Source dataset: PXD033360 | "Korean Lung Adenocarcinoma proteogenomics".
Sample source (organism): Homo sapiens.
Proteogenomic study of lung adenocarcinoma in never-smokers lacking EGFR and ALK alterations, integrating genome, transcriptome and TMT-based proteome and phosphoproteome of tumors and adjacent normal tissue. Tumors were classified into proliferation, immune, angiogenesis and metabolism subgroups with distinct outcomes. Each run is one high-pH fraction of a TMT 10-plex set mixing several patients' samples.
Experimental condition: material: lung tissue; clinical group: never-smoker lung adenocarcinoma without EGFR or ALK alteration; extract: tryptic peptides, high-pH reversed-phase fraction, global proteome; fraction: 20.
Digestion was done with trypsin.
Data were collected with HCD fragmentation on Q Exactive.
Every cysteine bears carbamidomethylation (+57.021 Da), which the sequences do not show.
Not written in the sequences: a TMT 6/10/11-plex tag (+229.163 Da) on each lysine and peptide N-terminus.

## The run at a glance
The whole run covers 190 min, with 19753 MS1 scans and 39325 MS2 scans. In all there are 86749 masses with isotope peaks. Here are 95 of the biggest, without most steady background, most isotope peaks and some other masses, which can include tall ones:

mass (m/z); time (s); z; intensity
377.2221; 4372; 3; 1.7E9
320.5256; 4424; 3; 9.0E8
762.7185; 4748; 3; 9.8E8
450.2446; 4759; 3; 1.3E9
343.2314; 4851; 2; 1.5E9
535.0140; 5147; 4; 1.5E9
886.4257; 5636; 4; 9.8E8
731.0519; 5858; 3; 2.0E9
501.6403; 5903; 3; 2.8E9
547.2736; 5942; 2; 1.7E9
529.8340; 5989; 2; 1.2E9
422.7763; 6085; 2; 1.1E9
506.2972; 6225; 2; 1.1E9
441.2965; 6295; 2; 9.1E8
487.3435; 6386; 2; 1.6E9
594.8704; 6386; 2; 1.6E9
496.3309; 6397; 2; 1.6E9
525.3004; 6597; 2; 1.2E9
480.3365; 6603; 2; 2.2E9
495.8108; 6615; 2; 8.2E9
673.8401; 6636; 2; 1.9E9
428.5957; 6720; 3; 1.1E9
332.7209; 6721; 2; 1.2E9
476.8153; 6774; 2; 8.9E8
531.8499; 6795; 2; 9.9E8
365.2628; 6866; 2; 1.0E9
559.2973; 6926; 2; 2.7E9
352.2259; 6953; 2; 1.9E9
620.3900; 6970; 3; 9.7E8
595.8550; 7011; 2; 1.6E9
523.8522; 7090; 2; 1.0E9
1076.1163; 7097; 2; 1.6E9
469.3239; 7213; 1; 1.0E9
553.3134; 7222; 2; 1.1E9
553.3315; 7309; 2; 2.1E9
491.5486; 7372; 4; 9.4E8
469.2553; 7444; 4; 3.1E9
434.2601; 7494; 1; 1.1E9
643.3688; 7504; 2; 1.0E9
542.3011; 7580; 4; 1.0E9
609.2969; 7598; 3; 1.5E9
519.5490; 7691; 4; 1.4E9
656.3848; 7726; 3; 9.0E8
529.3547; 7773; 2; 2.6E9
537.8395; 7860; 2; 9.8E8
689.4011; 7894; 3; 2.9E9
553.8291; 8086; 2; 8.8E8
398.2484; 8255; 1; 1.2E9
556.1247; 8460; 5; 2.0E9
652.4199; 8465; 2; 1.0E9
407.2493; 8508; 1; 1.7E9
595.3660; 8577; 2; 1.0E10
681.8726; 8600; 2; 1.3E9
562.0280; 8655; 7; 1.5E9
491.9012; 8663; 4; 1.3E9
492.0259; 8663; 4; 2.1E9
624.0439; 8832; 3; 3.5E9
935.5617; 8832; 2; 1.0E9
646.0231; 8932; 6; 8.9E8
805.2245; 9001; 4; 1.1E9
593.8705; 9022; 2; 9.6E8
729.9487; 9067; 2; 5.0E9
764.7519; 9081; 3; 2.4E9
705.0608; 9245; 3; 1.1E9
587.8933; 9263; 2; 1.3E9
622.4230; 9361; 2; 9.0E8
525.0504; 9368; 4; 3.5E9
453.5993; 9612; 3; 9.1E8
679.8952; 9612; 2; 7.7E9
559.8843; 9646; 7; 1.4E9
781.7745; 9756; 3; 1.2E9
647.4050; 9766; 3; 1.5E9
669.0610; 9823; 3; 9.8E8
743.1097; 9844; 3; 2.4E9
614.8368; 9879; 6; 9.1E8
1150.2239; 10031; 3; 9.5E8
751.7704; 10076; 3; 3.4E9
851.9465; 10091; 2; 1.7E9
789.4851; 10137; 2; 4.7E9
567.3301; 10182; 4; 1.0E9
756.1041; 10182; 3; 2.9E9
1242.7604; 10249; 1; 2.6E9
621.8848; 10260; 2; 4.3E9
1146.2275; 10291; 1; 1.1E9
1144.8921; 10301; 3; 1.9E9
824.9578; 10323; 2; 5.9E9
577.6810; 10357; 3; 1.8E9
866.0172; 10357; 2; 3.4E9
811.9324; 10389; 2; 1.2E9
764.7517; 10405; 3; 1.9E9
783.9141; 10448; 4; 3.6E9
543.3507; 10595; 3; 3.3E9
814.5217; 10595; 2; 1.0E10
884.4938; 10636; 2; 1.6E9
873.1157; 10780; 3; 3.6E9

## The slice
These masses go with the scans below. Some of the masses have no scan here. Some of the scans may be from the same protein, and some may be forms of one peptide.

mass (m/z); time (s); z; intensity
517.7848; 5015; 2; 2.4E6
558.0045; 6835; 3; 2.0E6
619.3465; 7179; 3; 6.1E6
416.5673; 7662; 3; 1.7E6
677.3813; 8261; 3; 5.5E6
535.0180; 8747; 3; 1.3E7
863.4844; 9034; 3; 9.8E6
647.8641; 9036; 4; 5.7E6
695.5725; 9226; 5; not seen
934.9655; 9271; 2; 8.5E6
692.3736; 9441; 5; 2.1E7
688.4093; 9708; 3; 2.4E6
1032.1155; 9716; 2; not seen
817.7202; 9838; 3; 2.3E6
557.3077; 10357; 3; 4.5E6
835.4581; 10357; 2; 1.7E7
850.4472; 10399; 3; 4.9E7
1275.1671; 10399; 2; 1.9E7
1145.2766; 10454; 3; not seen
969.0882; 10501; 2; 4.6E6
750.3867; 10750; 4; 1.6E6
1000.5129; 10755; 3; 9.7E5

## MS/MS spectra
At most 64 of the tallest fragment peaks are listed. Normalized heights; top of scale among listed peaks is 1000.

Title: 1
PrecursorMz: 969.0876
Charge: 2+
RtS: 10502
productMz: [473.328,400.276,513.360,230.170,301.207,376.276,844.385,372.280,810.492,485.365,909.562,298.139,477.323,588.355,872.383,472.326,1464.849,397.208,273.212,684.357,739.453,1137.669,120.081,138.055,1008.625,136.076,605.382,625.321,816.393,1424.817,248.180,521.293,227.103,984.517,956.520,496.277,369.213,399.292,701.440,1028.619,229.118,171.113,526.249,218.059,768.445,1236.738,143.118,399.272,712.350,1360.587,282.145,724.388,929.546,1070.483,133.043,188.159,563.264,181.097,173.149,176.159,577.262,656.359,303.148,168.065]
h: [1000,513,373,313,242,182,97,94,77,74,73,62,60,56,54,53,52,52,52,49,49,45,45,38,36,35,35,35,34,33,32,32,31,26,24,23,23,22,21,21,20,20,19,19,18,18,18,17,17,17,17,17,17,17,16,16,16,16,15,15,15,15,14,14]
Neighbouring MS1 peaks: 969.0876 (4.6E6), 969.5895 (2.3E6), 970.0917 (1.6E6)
Putative peptide: AVIPEAVVEVLDPK
Probability correct: 99%
Explained peaks: 473.328 y2, 400.276 b2, 513.360 b3, 230.170 tag ion, 301.207 b1, 376.276 y1, 372.280 a2, 810.492 b6, 485.365 a3, 909.562 b7, 298.139 internal PEA, 588.355 y3, 1464.849 b12, 397.208 internal PEAV, 273.212 a1, 739.453 b5, 1137.669 b9, 1008.625 b8, 625.321 internal PEAVVE, 1424.817 y11, 227.103 internal PE, 496.277 internal PEAVV, 701.440 y4, 1028.619 y7, 229.118 internal VE, 171.113 internal AV, 1236.738 b10, 143.118 internal AV-CO, 929.546 y6

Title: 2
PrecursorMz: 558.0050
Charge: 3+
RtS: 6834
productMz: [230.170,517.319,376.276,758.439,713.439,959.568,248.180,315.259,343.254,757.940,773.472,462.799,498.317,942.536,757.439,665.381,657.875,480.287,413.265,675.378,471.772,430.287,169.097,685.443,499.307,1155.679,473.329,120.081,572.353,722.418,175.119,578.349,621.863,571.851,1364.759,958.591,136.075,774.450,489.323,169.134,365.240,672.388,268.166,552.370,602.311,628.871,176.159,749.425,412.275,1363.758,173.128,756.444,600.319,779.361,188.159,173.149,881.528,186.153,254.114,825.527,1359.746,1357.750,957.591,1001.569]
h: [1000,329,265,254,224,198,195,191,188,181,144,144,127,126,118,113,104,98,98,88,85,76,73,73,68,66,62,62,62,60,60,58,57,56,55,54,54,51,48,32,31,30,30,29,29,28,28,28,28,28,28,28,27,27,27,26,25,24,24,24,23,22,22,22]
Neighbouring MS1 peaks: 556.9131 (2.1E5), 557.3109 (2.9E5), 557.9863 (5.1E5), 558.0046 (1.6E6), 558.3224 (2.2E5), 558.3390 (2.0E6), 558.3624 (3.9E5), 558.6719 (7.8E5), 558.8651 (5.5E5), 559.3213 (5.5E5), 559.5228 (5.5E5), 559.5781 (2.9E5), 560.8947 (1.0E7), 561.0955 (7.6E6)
Putative peptide: LSSPVPAVCRK
Probability correct: 99%
Explained peaks: 230.170 tag ion, 517.319 b3, 376.276 y1, 713.439 b5, 959.568 y6, 315.259 a1, 343.254 b1, 942.536 y6-NH3, 665.381 y10++, 480.287 y6++, 675.378 y3-NH3, 471.772 y6-NH3++, 430.287 b2, 685.443 a5, 499.307 b3-H2O, 1155.679 y8, 578.349 y8++, 621.863 y9++, 774.450 y4-NH3, 489.323 a3, 268.166 internal VPA, 412.275 b2-H2O, 881.528 b7

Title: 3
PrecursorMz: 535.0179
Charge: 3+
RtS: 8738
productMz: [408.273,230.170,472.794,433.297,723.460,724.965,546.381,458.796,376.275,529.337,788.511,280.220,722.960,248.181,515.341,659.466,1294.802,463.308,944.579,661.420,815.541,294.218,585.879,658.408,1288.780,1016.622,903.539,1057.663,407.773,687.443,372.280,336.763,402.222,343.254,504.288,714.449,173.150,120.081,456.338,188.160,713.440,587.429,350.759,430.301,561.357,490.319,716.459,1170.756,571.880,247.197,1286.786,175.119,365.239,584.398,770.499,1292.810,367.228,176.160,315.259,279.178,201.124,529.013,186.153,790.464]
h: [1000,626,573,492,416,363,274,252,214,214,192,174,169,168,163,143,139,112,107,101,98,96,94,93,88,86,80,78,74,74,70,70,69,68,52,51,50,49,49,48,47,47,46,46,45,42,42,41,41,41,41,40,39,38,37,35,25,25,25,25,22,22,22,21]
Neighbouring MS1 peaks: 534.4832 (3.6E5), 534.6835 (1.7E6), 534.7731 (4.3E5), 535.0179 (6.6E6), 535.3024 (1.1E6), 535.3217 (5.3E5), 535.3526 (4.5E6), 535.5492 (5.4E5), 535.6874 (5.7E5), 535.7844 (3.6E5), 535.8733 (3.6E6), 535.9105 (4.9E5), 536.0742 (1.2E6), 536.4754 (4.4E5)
Putative peptide: KLDELLGK
Probability correct: 99%
Explained peaks: 408.273 b3++, 230.170 tag ion, 472.794 b4++, 433.297 y2, 546.381 y3, 376.275 y1, 529.337 b5++, 788.511 y5, 659.466 y4, 944.579 b4, 815.541 b3, 294.218 b1++, 585.879 b6++, 1016.622 y7, 903.539 y6, 1057.663 b5, 587.429 b1, 350.759 b2++, 1170.756 b6, 770.499 y5-H2O, 529.013 parent-H2O+++

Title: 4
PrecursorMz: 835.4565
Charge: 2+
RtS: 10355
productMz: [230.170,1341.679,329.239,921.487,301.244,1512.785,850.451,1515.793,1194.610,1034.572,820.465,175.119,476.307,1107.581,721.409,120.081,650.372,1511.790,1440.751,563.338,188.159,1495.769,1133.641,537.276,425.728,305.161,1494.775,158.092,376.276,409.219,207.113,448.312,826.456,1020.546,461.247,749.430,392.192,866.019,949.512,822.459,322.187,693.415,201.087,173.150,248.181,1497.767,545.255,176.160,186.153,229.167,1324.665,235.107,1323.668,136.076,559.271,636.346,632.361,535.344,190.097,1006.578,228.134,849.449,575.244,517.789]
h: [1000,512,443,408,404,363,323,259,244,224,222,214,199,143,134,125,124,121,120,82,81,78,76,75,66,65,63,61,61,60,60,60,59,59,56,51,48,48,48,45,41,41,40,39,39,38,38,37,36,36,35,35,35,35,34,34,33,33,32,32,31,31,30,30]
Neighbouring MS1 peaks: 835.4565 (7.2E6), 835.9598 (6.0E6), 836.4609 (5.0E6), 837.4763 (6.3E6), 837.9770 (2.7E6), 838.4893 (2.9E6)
Putative peptide: VFSSAEALVQSFR
Probability correct: 99%
Explained peaks: 230.170 tag ion, 1341.679 y12, 329.239 b1, 921.487 b7, 301.244 a1, 850.451 b6, 1194.610 y11, 1034.572 b8, 820.465 y7, 175.119 y1, 476.307 b2, 1107.581 y10, 721.409 b5, 120.081 immonium F, 650.372 b4, 563.338 b3, 1133.641 b9, 537.276 y4, 305.161 y2-NH3, 158.092 y1-NH3, 409.219 y3, 207.113 internal FS-CO, 448.312 a2, 826.456 parent-H2O++, 1020.546 y9, 749.430 y6, 392.192 y3-NH3, 949.512 y8, 822.459 a6, 322.187 y2, 693.415 a5, 201.087 internal AE, 1324.665 y12-NH3, 235.107 internal FS, 1323.668 y12-H2O, 636.346 y5, 632.361 b4-H2O, 535.344 a3, 1006.578 a8, 228.134 internal VQ

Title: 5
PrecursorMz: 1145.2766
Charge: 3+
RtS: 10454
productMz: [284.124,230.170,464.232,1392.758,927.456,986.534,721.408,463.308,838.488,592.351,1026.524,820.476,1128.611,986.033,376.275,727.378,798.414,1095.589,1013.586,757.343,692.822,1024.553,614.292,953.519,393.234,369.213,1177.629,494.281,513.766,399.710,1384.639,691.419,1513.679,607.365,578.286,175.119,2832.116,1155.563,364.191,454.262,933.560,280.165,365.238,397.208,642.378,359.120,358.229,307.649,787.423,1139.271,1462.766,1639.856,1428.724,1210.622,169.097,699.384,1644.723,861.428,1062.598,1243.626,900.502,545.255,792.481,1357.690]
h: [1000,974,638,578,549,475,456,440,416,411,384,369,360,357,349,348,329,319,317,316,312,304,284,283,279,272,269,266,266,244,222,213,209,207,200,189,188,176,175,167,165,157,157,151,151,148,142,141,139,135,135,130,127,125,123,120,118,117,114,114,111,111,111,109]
Putative peptide: YTLNVLEDLGDGQKANDDIIVNWVNR isolated at M+1
Probability correct: 99%
Explained peaks: 230.170 tag ion, 986.534 y15++ M+1, 721.408 b4, 820.476 b5, 1128.611 y9, 986.033 y15++, 1095.589 b16++, 1013.586 y8, 393.234 b1, 1177.629 b8, 494.281 b2, 607.365 b3, 175.119 y1, 933.560 b6, 365.238 a1, 787.423 y6, 1139.271 parent-NH3+++, 1462.766 b11, 1428.724 y12, 1210.622 b18++, 1062.598 b7, 900.502 y7, 792.481 a5, 1357.690 y11

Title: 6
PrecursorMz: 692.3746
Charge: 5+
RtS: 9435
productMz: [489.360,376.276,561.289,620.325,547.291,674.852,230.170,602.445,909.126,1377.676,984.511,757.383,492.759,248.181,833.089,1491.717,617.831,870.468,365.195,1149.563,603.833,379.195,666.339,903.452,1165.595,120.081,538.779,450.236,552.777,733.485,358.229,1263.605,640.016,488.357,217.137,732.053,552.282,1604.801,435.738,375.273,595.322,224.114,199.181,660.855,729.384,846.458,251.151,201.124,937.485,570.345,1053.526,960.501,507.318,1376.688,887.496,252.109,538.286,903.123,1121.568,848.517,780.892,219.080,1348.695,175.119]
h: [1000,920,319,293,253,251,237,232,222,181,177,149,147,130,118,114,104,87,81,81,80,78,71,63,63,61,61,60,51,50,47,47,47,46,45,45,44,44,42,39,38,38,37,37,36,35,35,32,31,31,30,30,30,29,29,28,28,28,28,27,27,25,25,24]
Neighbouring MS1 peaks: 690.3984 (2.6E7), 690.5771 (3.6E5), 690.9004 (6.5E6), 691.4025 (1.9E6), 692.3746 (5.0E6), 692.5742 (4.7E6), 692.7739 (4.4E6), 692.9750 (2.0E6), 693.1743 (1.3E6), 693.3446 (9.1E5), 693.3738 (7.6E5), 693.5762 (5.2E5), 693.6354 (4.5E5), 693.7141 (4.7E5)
Putative peptide: QFDHLNHLNPDKFESTDLDMLIK
Probability correct: 99%
Explained peaks: 489.360 y2, 376.276 y1, 561.289 b7++, 620.325 b3, 674.852 b9++, 230.170 tag ion, 602.445 y3, 909.126 b19+++, 984.511 b6, 757.383 b4, 492.759 b6++, 833.089 b17+++, 617.831 b8++, 870.468 b5, 365.195 internal HLN, 379.195 b4++, 666.339 b9-NH3++, 120.081 immonium F, 450.236 b9+++, 552.777 b7-NH3++, 733.485 y4, 358.229 b1, 640.016 b12+++, 732.053 b14+++, 552.282 b7-H2O++, 435.738 b5++, 224.114 internal NH-CO, 729.384 a4, 846.458 internal PDKFE, 251.151 internal HL, 570.345 internal PDK, 252.109 internal NH, 1121.568 b7, 848.517 y5, 780.892 b11++, 1348.695 b9

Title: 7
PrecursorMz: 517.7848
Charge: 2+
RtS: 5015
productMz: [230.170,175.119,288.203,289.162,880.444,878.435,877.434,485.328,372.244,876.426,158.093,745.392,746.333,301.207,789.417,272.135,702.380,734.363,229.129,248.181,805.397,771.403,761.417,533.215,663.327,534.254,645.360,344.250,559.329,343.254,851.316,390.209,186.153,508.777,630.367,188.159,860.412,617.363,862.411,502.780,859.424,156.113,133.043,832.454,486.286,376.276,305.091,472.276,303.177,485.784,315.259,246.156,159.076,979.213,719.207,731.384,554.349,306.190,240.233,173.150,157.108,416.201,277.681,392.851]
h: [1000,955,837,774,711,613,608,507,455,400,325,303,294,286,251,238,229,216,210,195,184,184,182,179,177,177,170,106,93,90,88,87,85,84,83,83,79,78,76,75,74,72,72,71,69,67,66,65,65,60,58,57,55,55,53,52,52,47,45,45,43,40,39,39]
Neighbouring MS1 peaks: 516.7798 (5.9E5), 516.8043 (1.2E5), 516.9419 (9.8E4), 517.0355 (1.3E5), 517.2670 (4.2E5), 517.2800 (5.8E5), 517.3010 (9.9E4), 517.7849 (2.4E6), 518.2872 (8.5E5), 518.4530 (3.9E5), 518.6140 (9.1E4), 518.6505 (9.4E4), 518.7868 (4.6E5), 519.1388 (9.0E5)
Putative peptide: AALCGSAR
Probability correct: 99%
Explained peaks: 230.170 tag ion, 175.119 y1, 485.328 b3, 372.244 b2, 158.093 y1-NH3, 301.207 b1, 789.417 b6, 702.380 b5, 734.363 y7, 229.129 y2-NH3, 771.403 b6-H2O, 761.417 a6, 533.215 y5-NH3, 663.327 y6, 645.360 b4, 344.250 a2, 390.209 y4, 508.777 parent-H2O++, 617.363 a4, 133.043 immonium C(cam), 305.091 internal CGS, 246.156 y2, 157.108 y1-H2O

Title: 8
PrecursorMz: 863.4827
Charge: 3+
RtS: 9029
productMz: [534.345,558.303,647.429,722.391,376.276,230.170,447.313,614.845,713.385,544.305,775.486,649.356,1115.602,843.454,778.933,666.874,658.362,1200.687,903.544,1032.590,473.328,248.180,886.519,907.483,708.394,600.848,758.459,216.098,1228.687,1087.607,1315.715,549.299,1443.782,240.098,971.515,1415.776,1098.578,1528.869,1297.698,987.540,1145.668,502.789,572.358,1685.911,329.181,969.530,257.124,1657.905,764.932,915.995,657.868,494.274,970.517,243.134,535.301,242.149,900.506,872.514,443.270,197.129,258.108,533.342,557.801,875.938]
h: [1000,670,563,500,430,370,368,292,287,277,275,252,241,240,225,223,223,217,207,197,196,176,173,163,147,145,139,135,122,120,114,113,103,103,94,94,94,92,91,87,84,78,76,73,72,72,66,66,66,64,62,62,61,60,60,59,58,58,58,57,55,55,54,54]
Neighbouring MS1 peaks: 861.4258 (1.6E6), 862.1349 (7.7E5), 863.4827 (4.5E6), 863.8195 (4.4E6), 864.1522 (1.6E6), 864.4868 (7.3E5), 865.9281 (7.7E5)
Putative peptide: LRENSASQISQLEQQLSAK
Probability correct: 99%
Explained peaks: 534.345 y3, 558.303 b8++, 647.429 y4, 722.391 b11++, 376.276 y1, 230.170 tag ion, 447.313 y2, 614.845 b9++, 713.385 b11-H2O++, 775.486 y5, 649.356 b10-H2O++, 1115.602 b8, 843.454 b13++, 778.933 b12++, 658.362 b10++, 1200.687 a9, 903.544 y6, 1032.590 y7, 886.519 y6-NH3, 907.483 b14++, 758.459 y5-NH3, 216.098 internal SQ, 1228.687 b9, 1087.607 a8, 1315.715 b10, 549.299 b8-H2O++, 1443.782 b11, 240.098 internal EQ-H2O, 971.515 b15++, 1415.776 a11, 1098.578 b8-NH3, 1297.698 b10-H2O, 987.540 b7, 1145.668 y8, 1685.911 b13, 329.181 internal SQI, 969.530 b7-H2O, 257.124 internal QQ, 1657.905 a13, 494.274 b7++, 970.517 b7-NH3, 243.134 internal LE, 242.149 internal QI, 900.506 b6, 872.514 a6, 443.270 y6-H2O++, 258.108 internal EQ

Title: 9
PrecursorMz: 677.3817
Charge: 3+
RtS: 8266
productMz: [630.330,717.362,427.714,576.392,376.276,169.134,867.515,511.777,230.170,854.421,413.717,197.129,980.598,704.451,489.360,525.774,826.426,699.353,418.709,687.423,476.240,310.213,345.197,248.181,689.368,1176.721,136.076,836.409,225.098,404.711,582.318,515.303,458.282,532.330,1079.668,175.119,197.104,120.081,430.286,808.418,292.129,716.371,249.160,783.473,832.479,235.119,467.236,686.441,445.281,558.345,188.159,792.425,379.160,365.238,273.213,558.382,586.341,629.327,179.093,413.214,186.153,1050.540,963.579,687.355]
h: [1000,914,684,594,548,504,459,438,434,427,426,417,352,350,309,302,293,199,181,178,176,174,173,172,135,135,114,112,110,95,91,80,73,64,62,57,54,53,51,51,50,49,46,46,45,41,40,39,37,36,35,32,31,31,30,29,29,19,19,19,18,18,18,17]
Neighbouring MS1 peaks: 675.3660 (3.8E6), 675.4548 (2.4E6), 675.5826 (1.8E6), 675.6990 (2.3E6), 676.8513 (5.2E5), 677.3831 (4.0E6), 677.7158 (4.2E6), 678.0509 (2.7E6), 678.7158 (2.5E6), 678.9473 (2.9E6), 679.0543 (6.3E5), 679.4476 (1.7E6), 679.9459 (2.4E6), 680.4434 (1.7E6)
Putative peptide: DLGDSHPVLYQSLK
Probability correct: 99%
Explained peaks: 630.330 b4, 717.362 b5, 427.714 b6++, 576.392 y3, 376.276 y1, 169.134 internal PV-CO, 867.515 y5, 230.170 tag ion, 854.421 b6, 197.129 internal PV, 980.598 y6, 704.451 y4, 489.360 y2, 525.774 b8++, 826.426 a6, 699.353 b5-H2O, 418.709 b6-H2O++, 687.423 y4-NH3, 476.240 b7++, 310.213 internal PVL, 345.197 b1, 689.368 a5, 1176.721 y8, 136.076 immonium Y, 836.409 b6-H2O, 225.098 internal SH, 582.318 b9++, 515.303 b3, 458.282 b2, 1079.668 y7, 197.104 internal SH-CO, 430.286 a2, 292.129 internal YQ, 235.119 internal HP, 467.236 b7-H2O++, 686.441 y4-H2O, 379.160 internal YQS, 558.382 y3-H2O, 1050.540 b8, 963.579 y6-NH3

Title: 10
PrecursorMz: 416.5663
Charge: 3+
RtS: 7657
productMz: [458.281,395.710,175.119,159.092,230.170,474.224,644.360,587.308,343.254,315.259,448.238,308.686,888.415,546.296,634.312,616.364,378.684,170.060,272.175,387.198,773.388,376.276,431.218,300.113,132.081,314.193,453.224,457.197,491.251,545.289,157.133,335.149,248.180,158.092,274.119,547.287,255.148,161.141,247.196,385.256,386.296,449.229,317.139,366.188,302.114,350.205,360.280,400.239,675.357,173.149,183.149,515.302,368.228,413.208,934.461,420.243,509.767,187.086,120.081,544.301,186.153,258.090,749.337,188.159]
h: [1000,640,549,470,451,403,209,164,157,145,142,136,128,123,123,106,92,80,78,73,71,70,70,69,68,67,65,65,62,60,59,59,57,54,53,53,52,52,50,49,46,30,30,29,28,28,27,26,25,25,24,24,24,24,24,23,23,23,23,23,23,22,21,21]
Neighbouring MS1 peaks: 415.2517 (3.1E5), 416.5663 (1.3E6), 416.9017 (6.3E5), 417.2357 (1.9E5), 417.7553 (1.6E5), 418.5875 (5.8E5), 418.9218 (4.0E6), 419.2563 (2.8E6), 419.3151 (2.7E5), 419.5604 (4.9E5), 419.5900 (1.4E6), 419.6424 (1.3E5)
Putative peptide: LDWICRR
Probability correct: 60%
Competing matches: IDWICRR, 35%
I/L variants: identical fragment masses.
Explained peaks, assuming the first: 458.281 b2, 395.710 y5++, 175.119 y1, 159.092 immonium W, 230.170 tag ion, 474.224 y3-NH3, 644.360 b3, 587.308 y4-NH3, 343.254 b1, 315.259 a1, 888.415 y6-NH3, 616.364 a3, 387.198 y5-NH3++, 773.388 y5-NH3, 314.193 y2-NH3, 453.224 y6++, 491.251 y3, 158.092 y1-NH3, 274.119 internal IC, 317.139 internal CR, 302.114 internal DW

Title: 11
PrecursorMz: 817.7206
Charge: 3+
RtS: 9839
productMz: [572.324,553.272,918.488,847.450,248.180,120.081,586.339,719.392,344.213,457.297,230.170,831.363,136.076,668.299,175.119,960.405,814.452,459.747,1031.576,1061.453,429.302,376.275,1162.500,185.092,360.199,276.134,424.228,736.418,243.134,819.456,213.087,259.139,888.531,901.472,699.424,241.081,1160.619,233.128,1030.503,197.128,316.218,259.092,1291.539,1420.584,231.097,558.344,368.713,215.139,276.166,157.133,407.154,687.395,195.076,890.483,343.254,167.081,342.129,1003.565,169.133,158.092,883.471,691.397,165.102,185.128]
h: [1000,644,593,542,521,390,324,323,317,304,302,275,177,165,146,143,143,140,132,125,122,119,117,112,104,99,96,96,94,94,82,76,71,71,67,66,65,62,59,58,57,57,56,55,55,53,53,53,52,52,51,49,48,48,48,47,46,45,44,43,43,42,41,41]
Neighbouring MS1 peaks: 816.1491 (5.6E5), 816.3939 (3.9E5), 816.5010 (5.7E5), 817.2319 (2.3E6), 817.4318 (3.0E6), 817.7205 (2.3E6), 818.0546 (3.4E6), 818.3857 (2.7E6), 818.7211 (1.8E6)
Putative peptide: NLDFQALEETTEYDGGYTR
Probability correct: 99%
Explained peaks: 572.324 b3, 553.272 y5, 918.488 b6, 847.450 b5, 120.081 immonium F, 719.392 b4, 344.213 b1, 457.297 b2, 230.170 tag ion, 831.363 y7, 136.076 immonium Y, 668.299 y6, 175.119 y1, 960.405 y8, 1031.576 b7, 1061.453 y9, 429.302 a2, 1162.500 y10, 276.134 internal FQ, 243.134 internal LE, 819.456 a5, 213.087 internal ET-H2O, 259.139 y2-NH3, 241.081 internal EE-H2O, 1160.619 b8, 316.218 a1, 259.092 internal EE, 1291.539 y11, 1420.584 y12, 231.097 internal ET, 215.139 internal LE-CO, 276.166 y2, 157.133 internal AL-CO, 158.092 y1-NH3, 691.397 a4, 185.128 internal AL

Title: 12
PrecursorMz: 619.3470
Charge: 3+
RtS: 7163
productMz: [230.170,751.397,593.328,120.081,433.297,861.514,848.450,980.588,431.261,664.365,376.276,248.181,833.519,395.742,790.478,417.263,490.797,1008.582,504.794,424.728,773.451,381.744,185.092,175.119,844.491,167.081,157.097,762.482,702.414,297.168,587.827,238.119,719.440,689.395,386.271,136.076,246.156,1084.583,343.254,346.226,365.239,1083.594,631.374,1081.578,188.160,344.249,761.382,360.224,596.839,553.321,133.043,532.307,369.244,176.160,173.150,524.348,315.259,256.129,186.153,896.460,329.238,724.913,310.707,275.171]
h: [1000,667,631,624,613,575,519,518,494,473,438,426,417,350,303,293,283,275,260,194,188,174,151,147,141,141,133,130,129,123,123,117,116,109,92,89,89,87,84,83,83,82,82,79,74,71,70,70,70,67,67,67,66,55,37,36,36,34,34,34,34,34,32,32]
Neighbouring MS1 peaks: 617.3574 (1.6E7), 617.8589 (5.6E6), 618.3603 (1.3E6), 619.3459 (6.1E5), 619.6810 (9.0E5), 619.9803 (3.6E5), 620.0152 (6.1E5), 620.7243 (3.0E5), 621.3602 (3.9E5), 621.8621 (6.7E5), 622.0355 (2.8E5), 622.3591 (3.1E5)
Putative peptide: RYVAAAFPSACGK
Probability correct: 99%
Explained peaks: 230.170 tag ion, 751.397 y5, 593.328 y3, 120.081 immonium F, 433.297 y2, 861.514 b6, 848.450 y6, 980.588 a7, 431.261 b6++, 664.365 y4, 376.276 y1, 833.519 a6, 395.742 b5++, 790.478 b5, 1008.582 b7, 504.794 b7++, 424.728 y6++, 773.451 b5-NH3, 185.092 internal PS, 844.491 b6-NH3, 167.081 internal PS-H2O, 157.097 internal PS-CO, 762.482 a5, 702.414 b4-NH3, 297.168 y3++, 587.827 b9-H2O++, 238.119 internal PSA-H2O, 719.440 b4, 386.271 b1, 136.076 immonium Y, 631.374 b3-NH3, 360.224 b4++, 596.839 b9++, 553.321 b8++, 133.043 immonium C(cam), 532.307 b2-NH3, 256.129 internal PSA, 275.171 b2++

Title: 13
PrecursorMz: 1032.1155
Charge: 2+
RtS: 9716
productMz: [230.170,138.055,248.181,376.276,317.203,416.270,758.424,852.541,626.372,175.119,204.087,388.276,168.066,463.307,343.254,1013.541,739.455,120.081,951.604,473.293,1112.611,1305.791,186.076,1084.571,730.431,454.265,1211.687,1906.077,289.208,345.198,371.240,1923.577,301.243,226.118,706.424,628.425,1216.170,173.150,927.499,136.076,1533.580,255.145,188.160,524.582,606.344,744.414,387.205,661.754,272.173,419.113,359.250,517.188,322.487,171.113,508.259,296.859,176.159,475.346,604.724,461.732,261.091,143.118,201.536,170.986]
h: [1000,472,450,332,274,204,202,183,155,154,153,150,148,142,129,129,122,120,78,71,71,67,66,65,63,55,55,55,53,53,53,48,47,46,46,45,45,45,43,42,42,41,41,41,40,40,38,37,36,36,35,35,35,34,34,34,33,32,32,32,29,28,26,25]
Putative peptide: SVGPTSPSAVVLLYSK
Probability correct: 99%
Explained peaks: 230.170 tag ion, 376.276 y1, 317.203 b1, 416.270 b2, 758.424 b6, 852.541 y5, 626.372 y3, 388.276 a2, 463.307 y2, 1013.541 b9, 739.455 y4, 951.604 y6, 473.293 b3, 1112.611 b10, 1305.791 y10, 730.431 a6, 454.265 internal PSAVV, 1211.687 b11, 289.208 a1, 136.076 immonium Y, 359.250 y1-NH3

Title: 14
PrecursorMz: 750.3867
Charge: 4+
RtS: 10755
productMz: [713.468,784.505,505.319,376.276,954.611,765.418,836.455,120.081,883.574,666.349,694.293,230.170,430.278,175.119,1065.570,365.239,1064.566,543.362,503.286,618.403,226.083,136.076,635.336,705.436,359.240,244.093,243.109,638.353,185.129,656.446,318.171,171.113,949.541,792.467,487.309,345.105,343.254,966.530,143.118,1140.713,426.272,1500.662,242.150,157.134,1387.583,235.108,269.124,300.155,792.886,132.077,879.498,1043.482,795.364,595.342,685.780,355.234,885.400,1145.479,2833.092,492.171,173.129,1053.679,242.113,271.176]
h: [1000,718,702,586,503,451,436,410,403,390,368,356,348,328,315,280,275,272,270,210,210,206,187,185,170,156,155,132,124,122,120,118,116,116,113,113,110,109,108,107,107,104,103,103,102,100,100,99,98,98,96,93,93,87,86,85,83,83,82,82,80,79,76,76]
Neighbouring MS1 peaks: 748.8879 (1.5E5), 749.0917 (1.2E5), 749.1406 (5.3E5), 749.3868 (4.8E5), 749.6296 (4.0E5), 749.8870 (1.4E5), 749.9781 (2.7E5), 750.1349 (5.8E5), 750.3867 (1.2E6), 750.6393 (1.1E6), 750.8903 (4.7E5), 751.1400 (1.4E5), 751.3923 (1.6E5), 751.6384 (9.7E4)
Putative peptide: NQYCTFNDDIQGTASVAVAGLLAALR isolated at M+1
Probability correct: 95%
Explained peaks: 713.468 y7, 784.505 y8, 954.611 y10, 120.081 immonium F, 883.574 y9, 230.170 tag ion, 430.278 y4, 175.119 y1, 543.362 y5, 136.076 immonium Y, 635.336 b3, 359.240 y3, 656.446 y6, 345.105 internal NDD, 1140.713 y12, 1500.662 b10, 242.150 internal AVA, 1387.583 b9, 1043.482 b6, 795.364 b4, 355.234 internal AGLL, 492.171 internal FNDD, 1053.679 y11, 271.176 y2-NH3

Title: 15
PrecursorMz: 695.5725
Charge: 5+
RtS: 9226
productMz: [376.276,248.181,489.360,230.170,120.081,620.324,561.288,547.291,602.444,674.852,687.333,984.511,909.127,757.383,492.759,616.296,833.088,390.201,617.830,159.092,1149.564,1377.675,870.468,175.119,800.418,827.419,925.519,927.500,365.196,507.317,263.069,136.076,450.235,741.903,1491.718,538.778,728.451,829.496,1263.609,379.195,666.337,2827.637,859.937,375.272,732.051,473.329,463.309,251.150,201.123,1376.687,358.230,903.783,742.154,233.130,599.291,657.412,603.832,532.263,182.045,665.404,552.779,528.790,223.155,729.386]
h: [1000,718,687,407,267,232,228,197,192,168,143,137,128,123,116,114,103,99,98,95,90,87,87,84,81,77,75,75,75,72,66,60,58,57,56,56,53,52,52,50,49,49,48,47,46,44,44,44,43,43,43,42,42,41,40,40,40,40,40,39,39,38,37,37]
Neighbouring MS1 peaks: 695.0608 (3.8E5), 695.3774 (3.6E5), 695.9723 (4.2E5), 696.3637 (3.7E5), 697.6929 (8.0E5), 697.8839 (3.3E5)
Compared with scan 6, the neutral mass is about 15.99 Da heavier. Shared peaks include scan 6's b9++, b9+++, b14+++, b17+++, b19+++, y1, y2 and y3.
Putative peptide: QFDHLNHLNPDKFESTDLDM[Oxidation]LIK
Probability correct: 99%
Explained peaks: 376.276 y1, 489.360 y2, 230.170 tag ion, 120.081 immonium F, 620.324 b3, 561.288 b7++, 602.444 y3, 674.852 b9++, 984.511 b6, 909.127 b19+++, 757.383 b4, 492.759 b6++, 833.088 b17+++, 617.830 b8++, 870.468 b5, 365.196 internal HLN, 263.069 internal DM[Oxidation], 450.235 b9+++, 379.195 b4++, 666.337 b9-NH3++, 732.051 b14+++, 251.150 internal HL, 358.230 b1, 552.779 b7-NH3++, 223.155 internal HL-CO, 729.386 a4

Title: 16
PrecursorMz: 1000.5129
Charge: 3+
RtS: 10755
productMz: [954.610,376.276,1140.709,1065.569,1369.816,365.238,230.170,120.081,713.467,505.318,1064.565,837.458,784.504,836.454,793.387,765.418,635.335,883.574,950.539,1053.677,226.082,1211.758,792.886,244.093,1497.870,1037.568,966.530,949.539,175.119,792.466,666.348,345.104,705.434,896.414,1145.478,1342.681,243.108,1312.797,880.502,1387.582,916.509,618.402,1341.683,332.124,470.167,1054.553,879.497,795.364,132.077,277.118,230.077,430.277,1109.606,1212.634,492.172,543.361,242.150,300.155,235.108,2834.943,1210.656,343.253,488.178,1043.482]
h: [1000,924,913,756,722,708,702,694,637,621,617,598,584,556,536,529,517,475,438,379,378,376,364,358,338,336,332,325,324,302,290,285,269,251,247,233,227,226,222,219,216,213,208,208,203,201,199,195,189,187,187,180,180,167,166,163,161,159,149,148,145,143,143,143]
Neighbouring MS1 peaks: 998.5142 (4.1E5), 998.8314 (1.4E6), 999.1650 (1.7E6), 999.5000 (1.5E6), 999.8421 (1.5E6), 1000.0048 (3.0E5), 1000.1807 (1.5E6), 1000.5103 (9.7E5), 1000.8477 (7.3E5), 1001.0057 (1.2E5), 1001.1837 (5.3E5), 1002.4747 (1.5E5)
Putative peptide: NQYCTFNDDIQGTASVAVAGLLAALR isolated at M+2
Probability correct: 95%
Explained peaks: 954.610 y10, 1140.709 y12, 1369.816 y15, 230.170 tag ion, 120.081 immonium F, 713.467 y7, 784.504 y8, 635.335 b3, 883.574 y9, 1053.677 y11, 1497.870 y16, 175.119 y1, 345.104 internal NDD, 896.414 b5, 1312.797 y14, 1387.582 b9, 795.364 b4, 430.277 y4, 492.172 internal FNDD, 543.361 y5, 242.150 internal AVA, 1043.482 b6

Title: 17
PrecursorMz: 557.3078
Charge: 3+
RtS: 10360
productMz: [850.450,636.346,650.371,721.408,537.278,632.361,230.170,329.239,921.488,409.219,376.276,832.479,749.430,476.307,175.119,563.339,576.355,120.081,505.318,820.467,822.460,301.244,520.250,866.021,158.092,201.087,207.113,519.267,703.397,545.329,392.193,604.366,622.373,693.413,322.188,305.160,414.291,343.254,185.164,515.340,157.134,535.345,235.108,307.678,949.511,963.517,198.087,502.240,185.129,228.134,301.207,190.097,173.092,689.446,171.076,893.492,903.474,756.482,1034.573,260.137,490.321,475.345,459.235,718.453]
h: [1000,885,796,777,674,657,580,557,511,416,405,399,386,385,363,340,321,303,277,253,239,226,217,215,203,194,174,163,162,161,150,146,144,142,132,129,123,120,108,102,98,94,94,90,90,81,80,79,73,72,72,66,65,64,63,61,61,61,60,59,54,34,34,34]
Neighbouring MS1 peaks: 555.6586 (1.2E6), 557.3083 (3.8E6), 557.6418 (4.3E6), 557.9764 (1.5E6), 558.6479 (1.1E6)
Same neutral mass as scan 4, in a different charge state and at about the same time. Recurring here: scan 4's y1, y2, y3, y4, y5, y6, y7 and y8.
Putative peptide: VFSSAEALVQSFR
Probability correct: 99%
Explained peaks: 850.450 b6, 636.346 y5, 650.371 b4, 721.408 b5, 537.278 y4, 632.361 b4-H2O, 230.170 tag ion, 329.239 b1, 921.488 b7, 409.219 y3, 749.430 y6, 476.307 b2, 175.119 y1, 563.339 b3, 120.081 immonium F, 820.467 y7, 822.460 a6, 301.244 a1, 520.250 y4-NH3, 158.092 y1-NH3, 201.087 internal AE, 207.113 internal FS-CO, 519.267 y4-H2O, 703.397 b5-H2O, 545.329 b3-H2O, 392.193 y3-NH3, 622.373 a4, 693.413 a5, 322.188 y2, 305.160 y2-NH3, 157.134 internal AL-CO, 535.345 a3, 235.108 internal FS, 949.511 y8, 185.129 internal AL, 228.134 internal VQ, 173.092 internal AE-CO, 893.492 a7, 903.474 b7-H2O, 1034.573 b8, 260.137 y4-H2O++

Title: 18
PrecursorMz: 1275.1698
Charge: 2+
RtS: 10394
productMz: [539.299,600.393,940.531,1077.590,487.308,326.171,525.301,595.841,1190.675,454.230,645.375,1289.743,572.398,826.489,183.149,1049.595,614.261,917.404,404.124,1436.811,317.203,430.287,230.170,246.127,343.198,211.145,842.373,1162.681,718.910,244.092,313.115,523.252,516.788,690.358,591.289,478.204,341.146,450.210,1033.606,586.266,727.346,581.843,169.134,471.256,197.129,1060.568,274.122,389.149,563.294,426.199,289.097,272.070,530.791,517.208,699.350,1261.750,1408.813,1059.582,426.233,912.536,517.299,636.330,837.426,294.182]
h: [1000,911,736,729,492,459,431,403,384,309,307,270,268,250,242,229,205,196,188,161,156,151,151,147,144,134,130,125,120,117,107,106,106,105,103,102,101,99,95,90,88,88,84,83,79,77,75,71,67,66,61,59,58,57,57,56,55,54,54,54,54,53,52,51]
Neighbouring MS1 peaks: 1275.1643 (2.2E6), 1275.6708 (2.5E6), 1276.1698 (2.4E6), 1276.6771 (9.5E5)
Putative peptide: SLGLPENHIVFPVPIDQCIDG
Probability correct: 99%
Explained peaks: 600.393 b4, 940.531 b7, 1077.590 b8, 487.308 b3, 326.171 internal PID, 1190.675 b9, 454.230 internal LPEN, 645.375 b10++, 1289.743 b10, 572.398 a4, 826.489 b6, 183.149 internal LP-CO, 1049.595 a8, 614.261 internal PIDQC, 917.404 y8, 404.124 internal DQC, 1436.811 b11, 317.203 b1, 430.287 b2, 230.170 tag ion, 246.127 internal CI-CO, 211.145 internal LP, 1162.681 a9, 718.910 b11++, 244.092 internal EN, 690.358 internal PENHIV, 591.289 internal PENHI, 478.204 internal PENH, 341.146 internal PEN, 727.346 internal PIDQCI, 169.134 internal PV-CO, 197.129 internal PV, 1060.568 b8-NH3, 274.122 internal CI, 389.149 internal CID, 289.097 internal QC, 517.208 internal IDQC, 1261.750 a10, 1408.813 a11, 1059.582 b8-H2O, 912.536 a7, 294.182 internal PVP

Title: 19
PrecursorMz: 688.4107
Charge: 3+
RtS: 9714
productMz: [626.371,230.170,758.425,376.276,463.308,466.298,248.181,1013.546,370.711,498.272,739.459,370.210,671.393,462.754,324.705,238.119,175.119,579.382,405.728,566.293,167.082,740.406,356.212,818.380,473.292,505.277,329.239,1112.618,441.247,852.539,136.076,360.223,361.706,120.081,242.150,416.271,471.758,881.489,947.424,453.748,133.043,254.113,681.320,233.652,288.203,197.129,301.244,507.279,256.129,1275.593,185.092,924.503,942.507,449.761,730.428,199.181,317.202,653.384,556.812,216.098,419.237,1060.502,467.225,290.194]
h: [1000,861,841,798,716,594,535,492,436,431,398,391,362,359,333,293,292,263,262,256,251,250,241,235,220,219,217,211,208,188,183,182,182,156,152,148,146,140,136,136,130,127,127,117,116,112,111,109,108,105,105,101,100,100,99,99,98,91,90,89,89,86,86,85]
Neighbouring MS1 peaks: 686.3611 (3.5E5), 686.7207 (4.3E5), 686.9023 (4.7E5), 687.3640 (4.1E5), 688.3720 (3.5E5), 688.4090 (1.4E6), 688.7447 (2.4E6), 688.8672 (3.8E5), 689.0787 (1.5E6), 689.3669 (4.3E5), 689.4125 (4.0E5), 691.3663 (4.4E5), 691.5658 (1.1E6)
Same neutral mass as scan 13, in a different charge state and at about the same time. Recurring here: that scan's b6, b9, b10, y1, y2, y3, y4 and y5.
Putative peptide: SVGPTSPSAVVLLYSK
Probability correct: 99%
Explained peaks: 626.371 y3, 230.170 tag ion, 758.425 b6, 376.276 y1, 463.308 y2, 1013.546 b9, 739.459 y4, 671.393 b5, 238.119 internal GPT-H2O, 473.292 b3, 1112.618 b10, 852.539 y5, 136.076 immonium Y, 416.271 b2, 256.129 internal GPT, 924.503 b8-H2O, 942.507 b8, 730.428 a6, 317.202 b1, 653.384 b5-H2O

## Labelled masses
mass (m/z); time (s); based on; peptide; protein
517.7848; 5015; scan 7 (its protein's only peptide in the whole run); AALCGSAR; SLC15A4 (rests on one peptide)
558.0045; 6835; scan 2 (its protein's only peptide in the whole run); LSSPVPAVCRK; RNASEH2A (rests on one peptide)
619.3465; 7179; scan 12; RYVAAAFPSACGK; PCK2
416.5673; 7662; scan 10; LDWICRR (I or L uncertain); PCK2 (or a close relative)
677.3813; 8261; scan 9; DLGDSHPVLYQSLK; UBE3A
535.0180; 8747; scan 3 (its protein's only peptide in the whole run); KLDELLGK; SMIM12 (rests on one peptide)
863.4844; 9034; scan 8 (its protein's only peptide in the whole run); LRENSASQISQLEQQLSAK; CUX1 (rests on one peptide)
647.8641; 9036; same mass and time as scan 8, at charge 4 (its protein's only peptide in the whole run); LRENSASQISQLEQQLSAK; CUX1 (rests on one peptide)
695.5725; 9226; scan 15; QFDHLNHLNPDKFESTDLDM[Oxidation]LIK; NUCB2
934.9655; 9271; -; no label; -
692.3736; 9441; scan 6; QFDHLNHLNPDKFESTDLDMLIK; NUCB2
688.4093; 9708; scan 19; SVGPTSPSAVVLLYSK; GNPAT
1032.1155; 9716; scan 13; SVGPTSPSAVVLLYSK; GNPAT
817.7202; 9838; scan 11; NLDFQALEETTEYDGGYTR; UBE3A
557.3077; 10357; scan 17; VFSSAEALVQSFR; UBE3A
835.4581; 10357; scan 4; VFSSAEALVQSFR; UBE3A
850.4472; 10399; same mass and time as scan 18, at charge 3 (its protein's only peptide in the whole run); SLGLPENHIVFPVPIDQCIDG; LCN2 (rests on one peptide)
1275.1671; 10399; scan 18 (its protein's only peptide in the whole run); SLGLPENHIVFPVPIDQCIDG; LCN2 (rests on one peptide)
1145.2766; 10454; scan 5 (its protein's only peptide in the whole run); YTLNVLEDLGDGQKANDDIIVNWVNR isolated at M+1; PLS3 (rests on one peptide)
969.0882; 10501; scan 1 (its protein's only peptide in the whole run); AVIPEAVVEVLDPK; PRMT3 (rests on one peptide)
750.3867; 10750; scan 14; NQYCTFNDDIQGTASVAVAGLLAALR isolated at M+1; ME1
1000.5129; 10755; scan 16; NQYCTFNDDIQGTASVAVAGLLAALR isolated at M+2; ME1

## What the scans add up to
- Scans 4, 9, 11 and 17: 3 peptides of Ubiquitin-protein ligase E3A (UBE3A, Q05086). These scans cover residues 156-168, 650-663 and 764-782 of its 875 residues.
- Scans 10 and 12: 2 peptides of Phosphoenolpyruvate carboxykinase [GTP], mitochondrial (PCK2, Q16822). These scans cover residues 296-308 and 555-561 of its 640 residues. 1 of the peptides could also come from a close relative.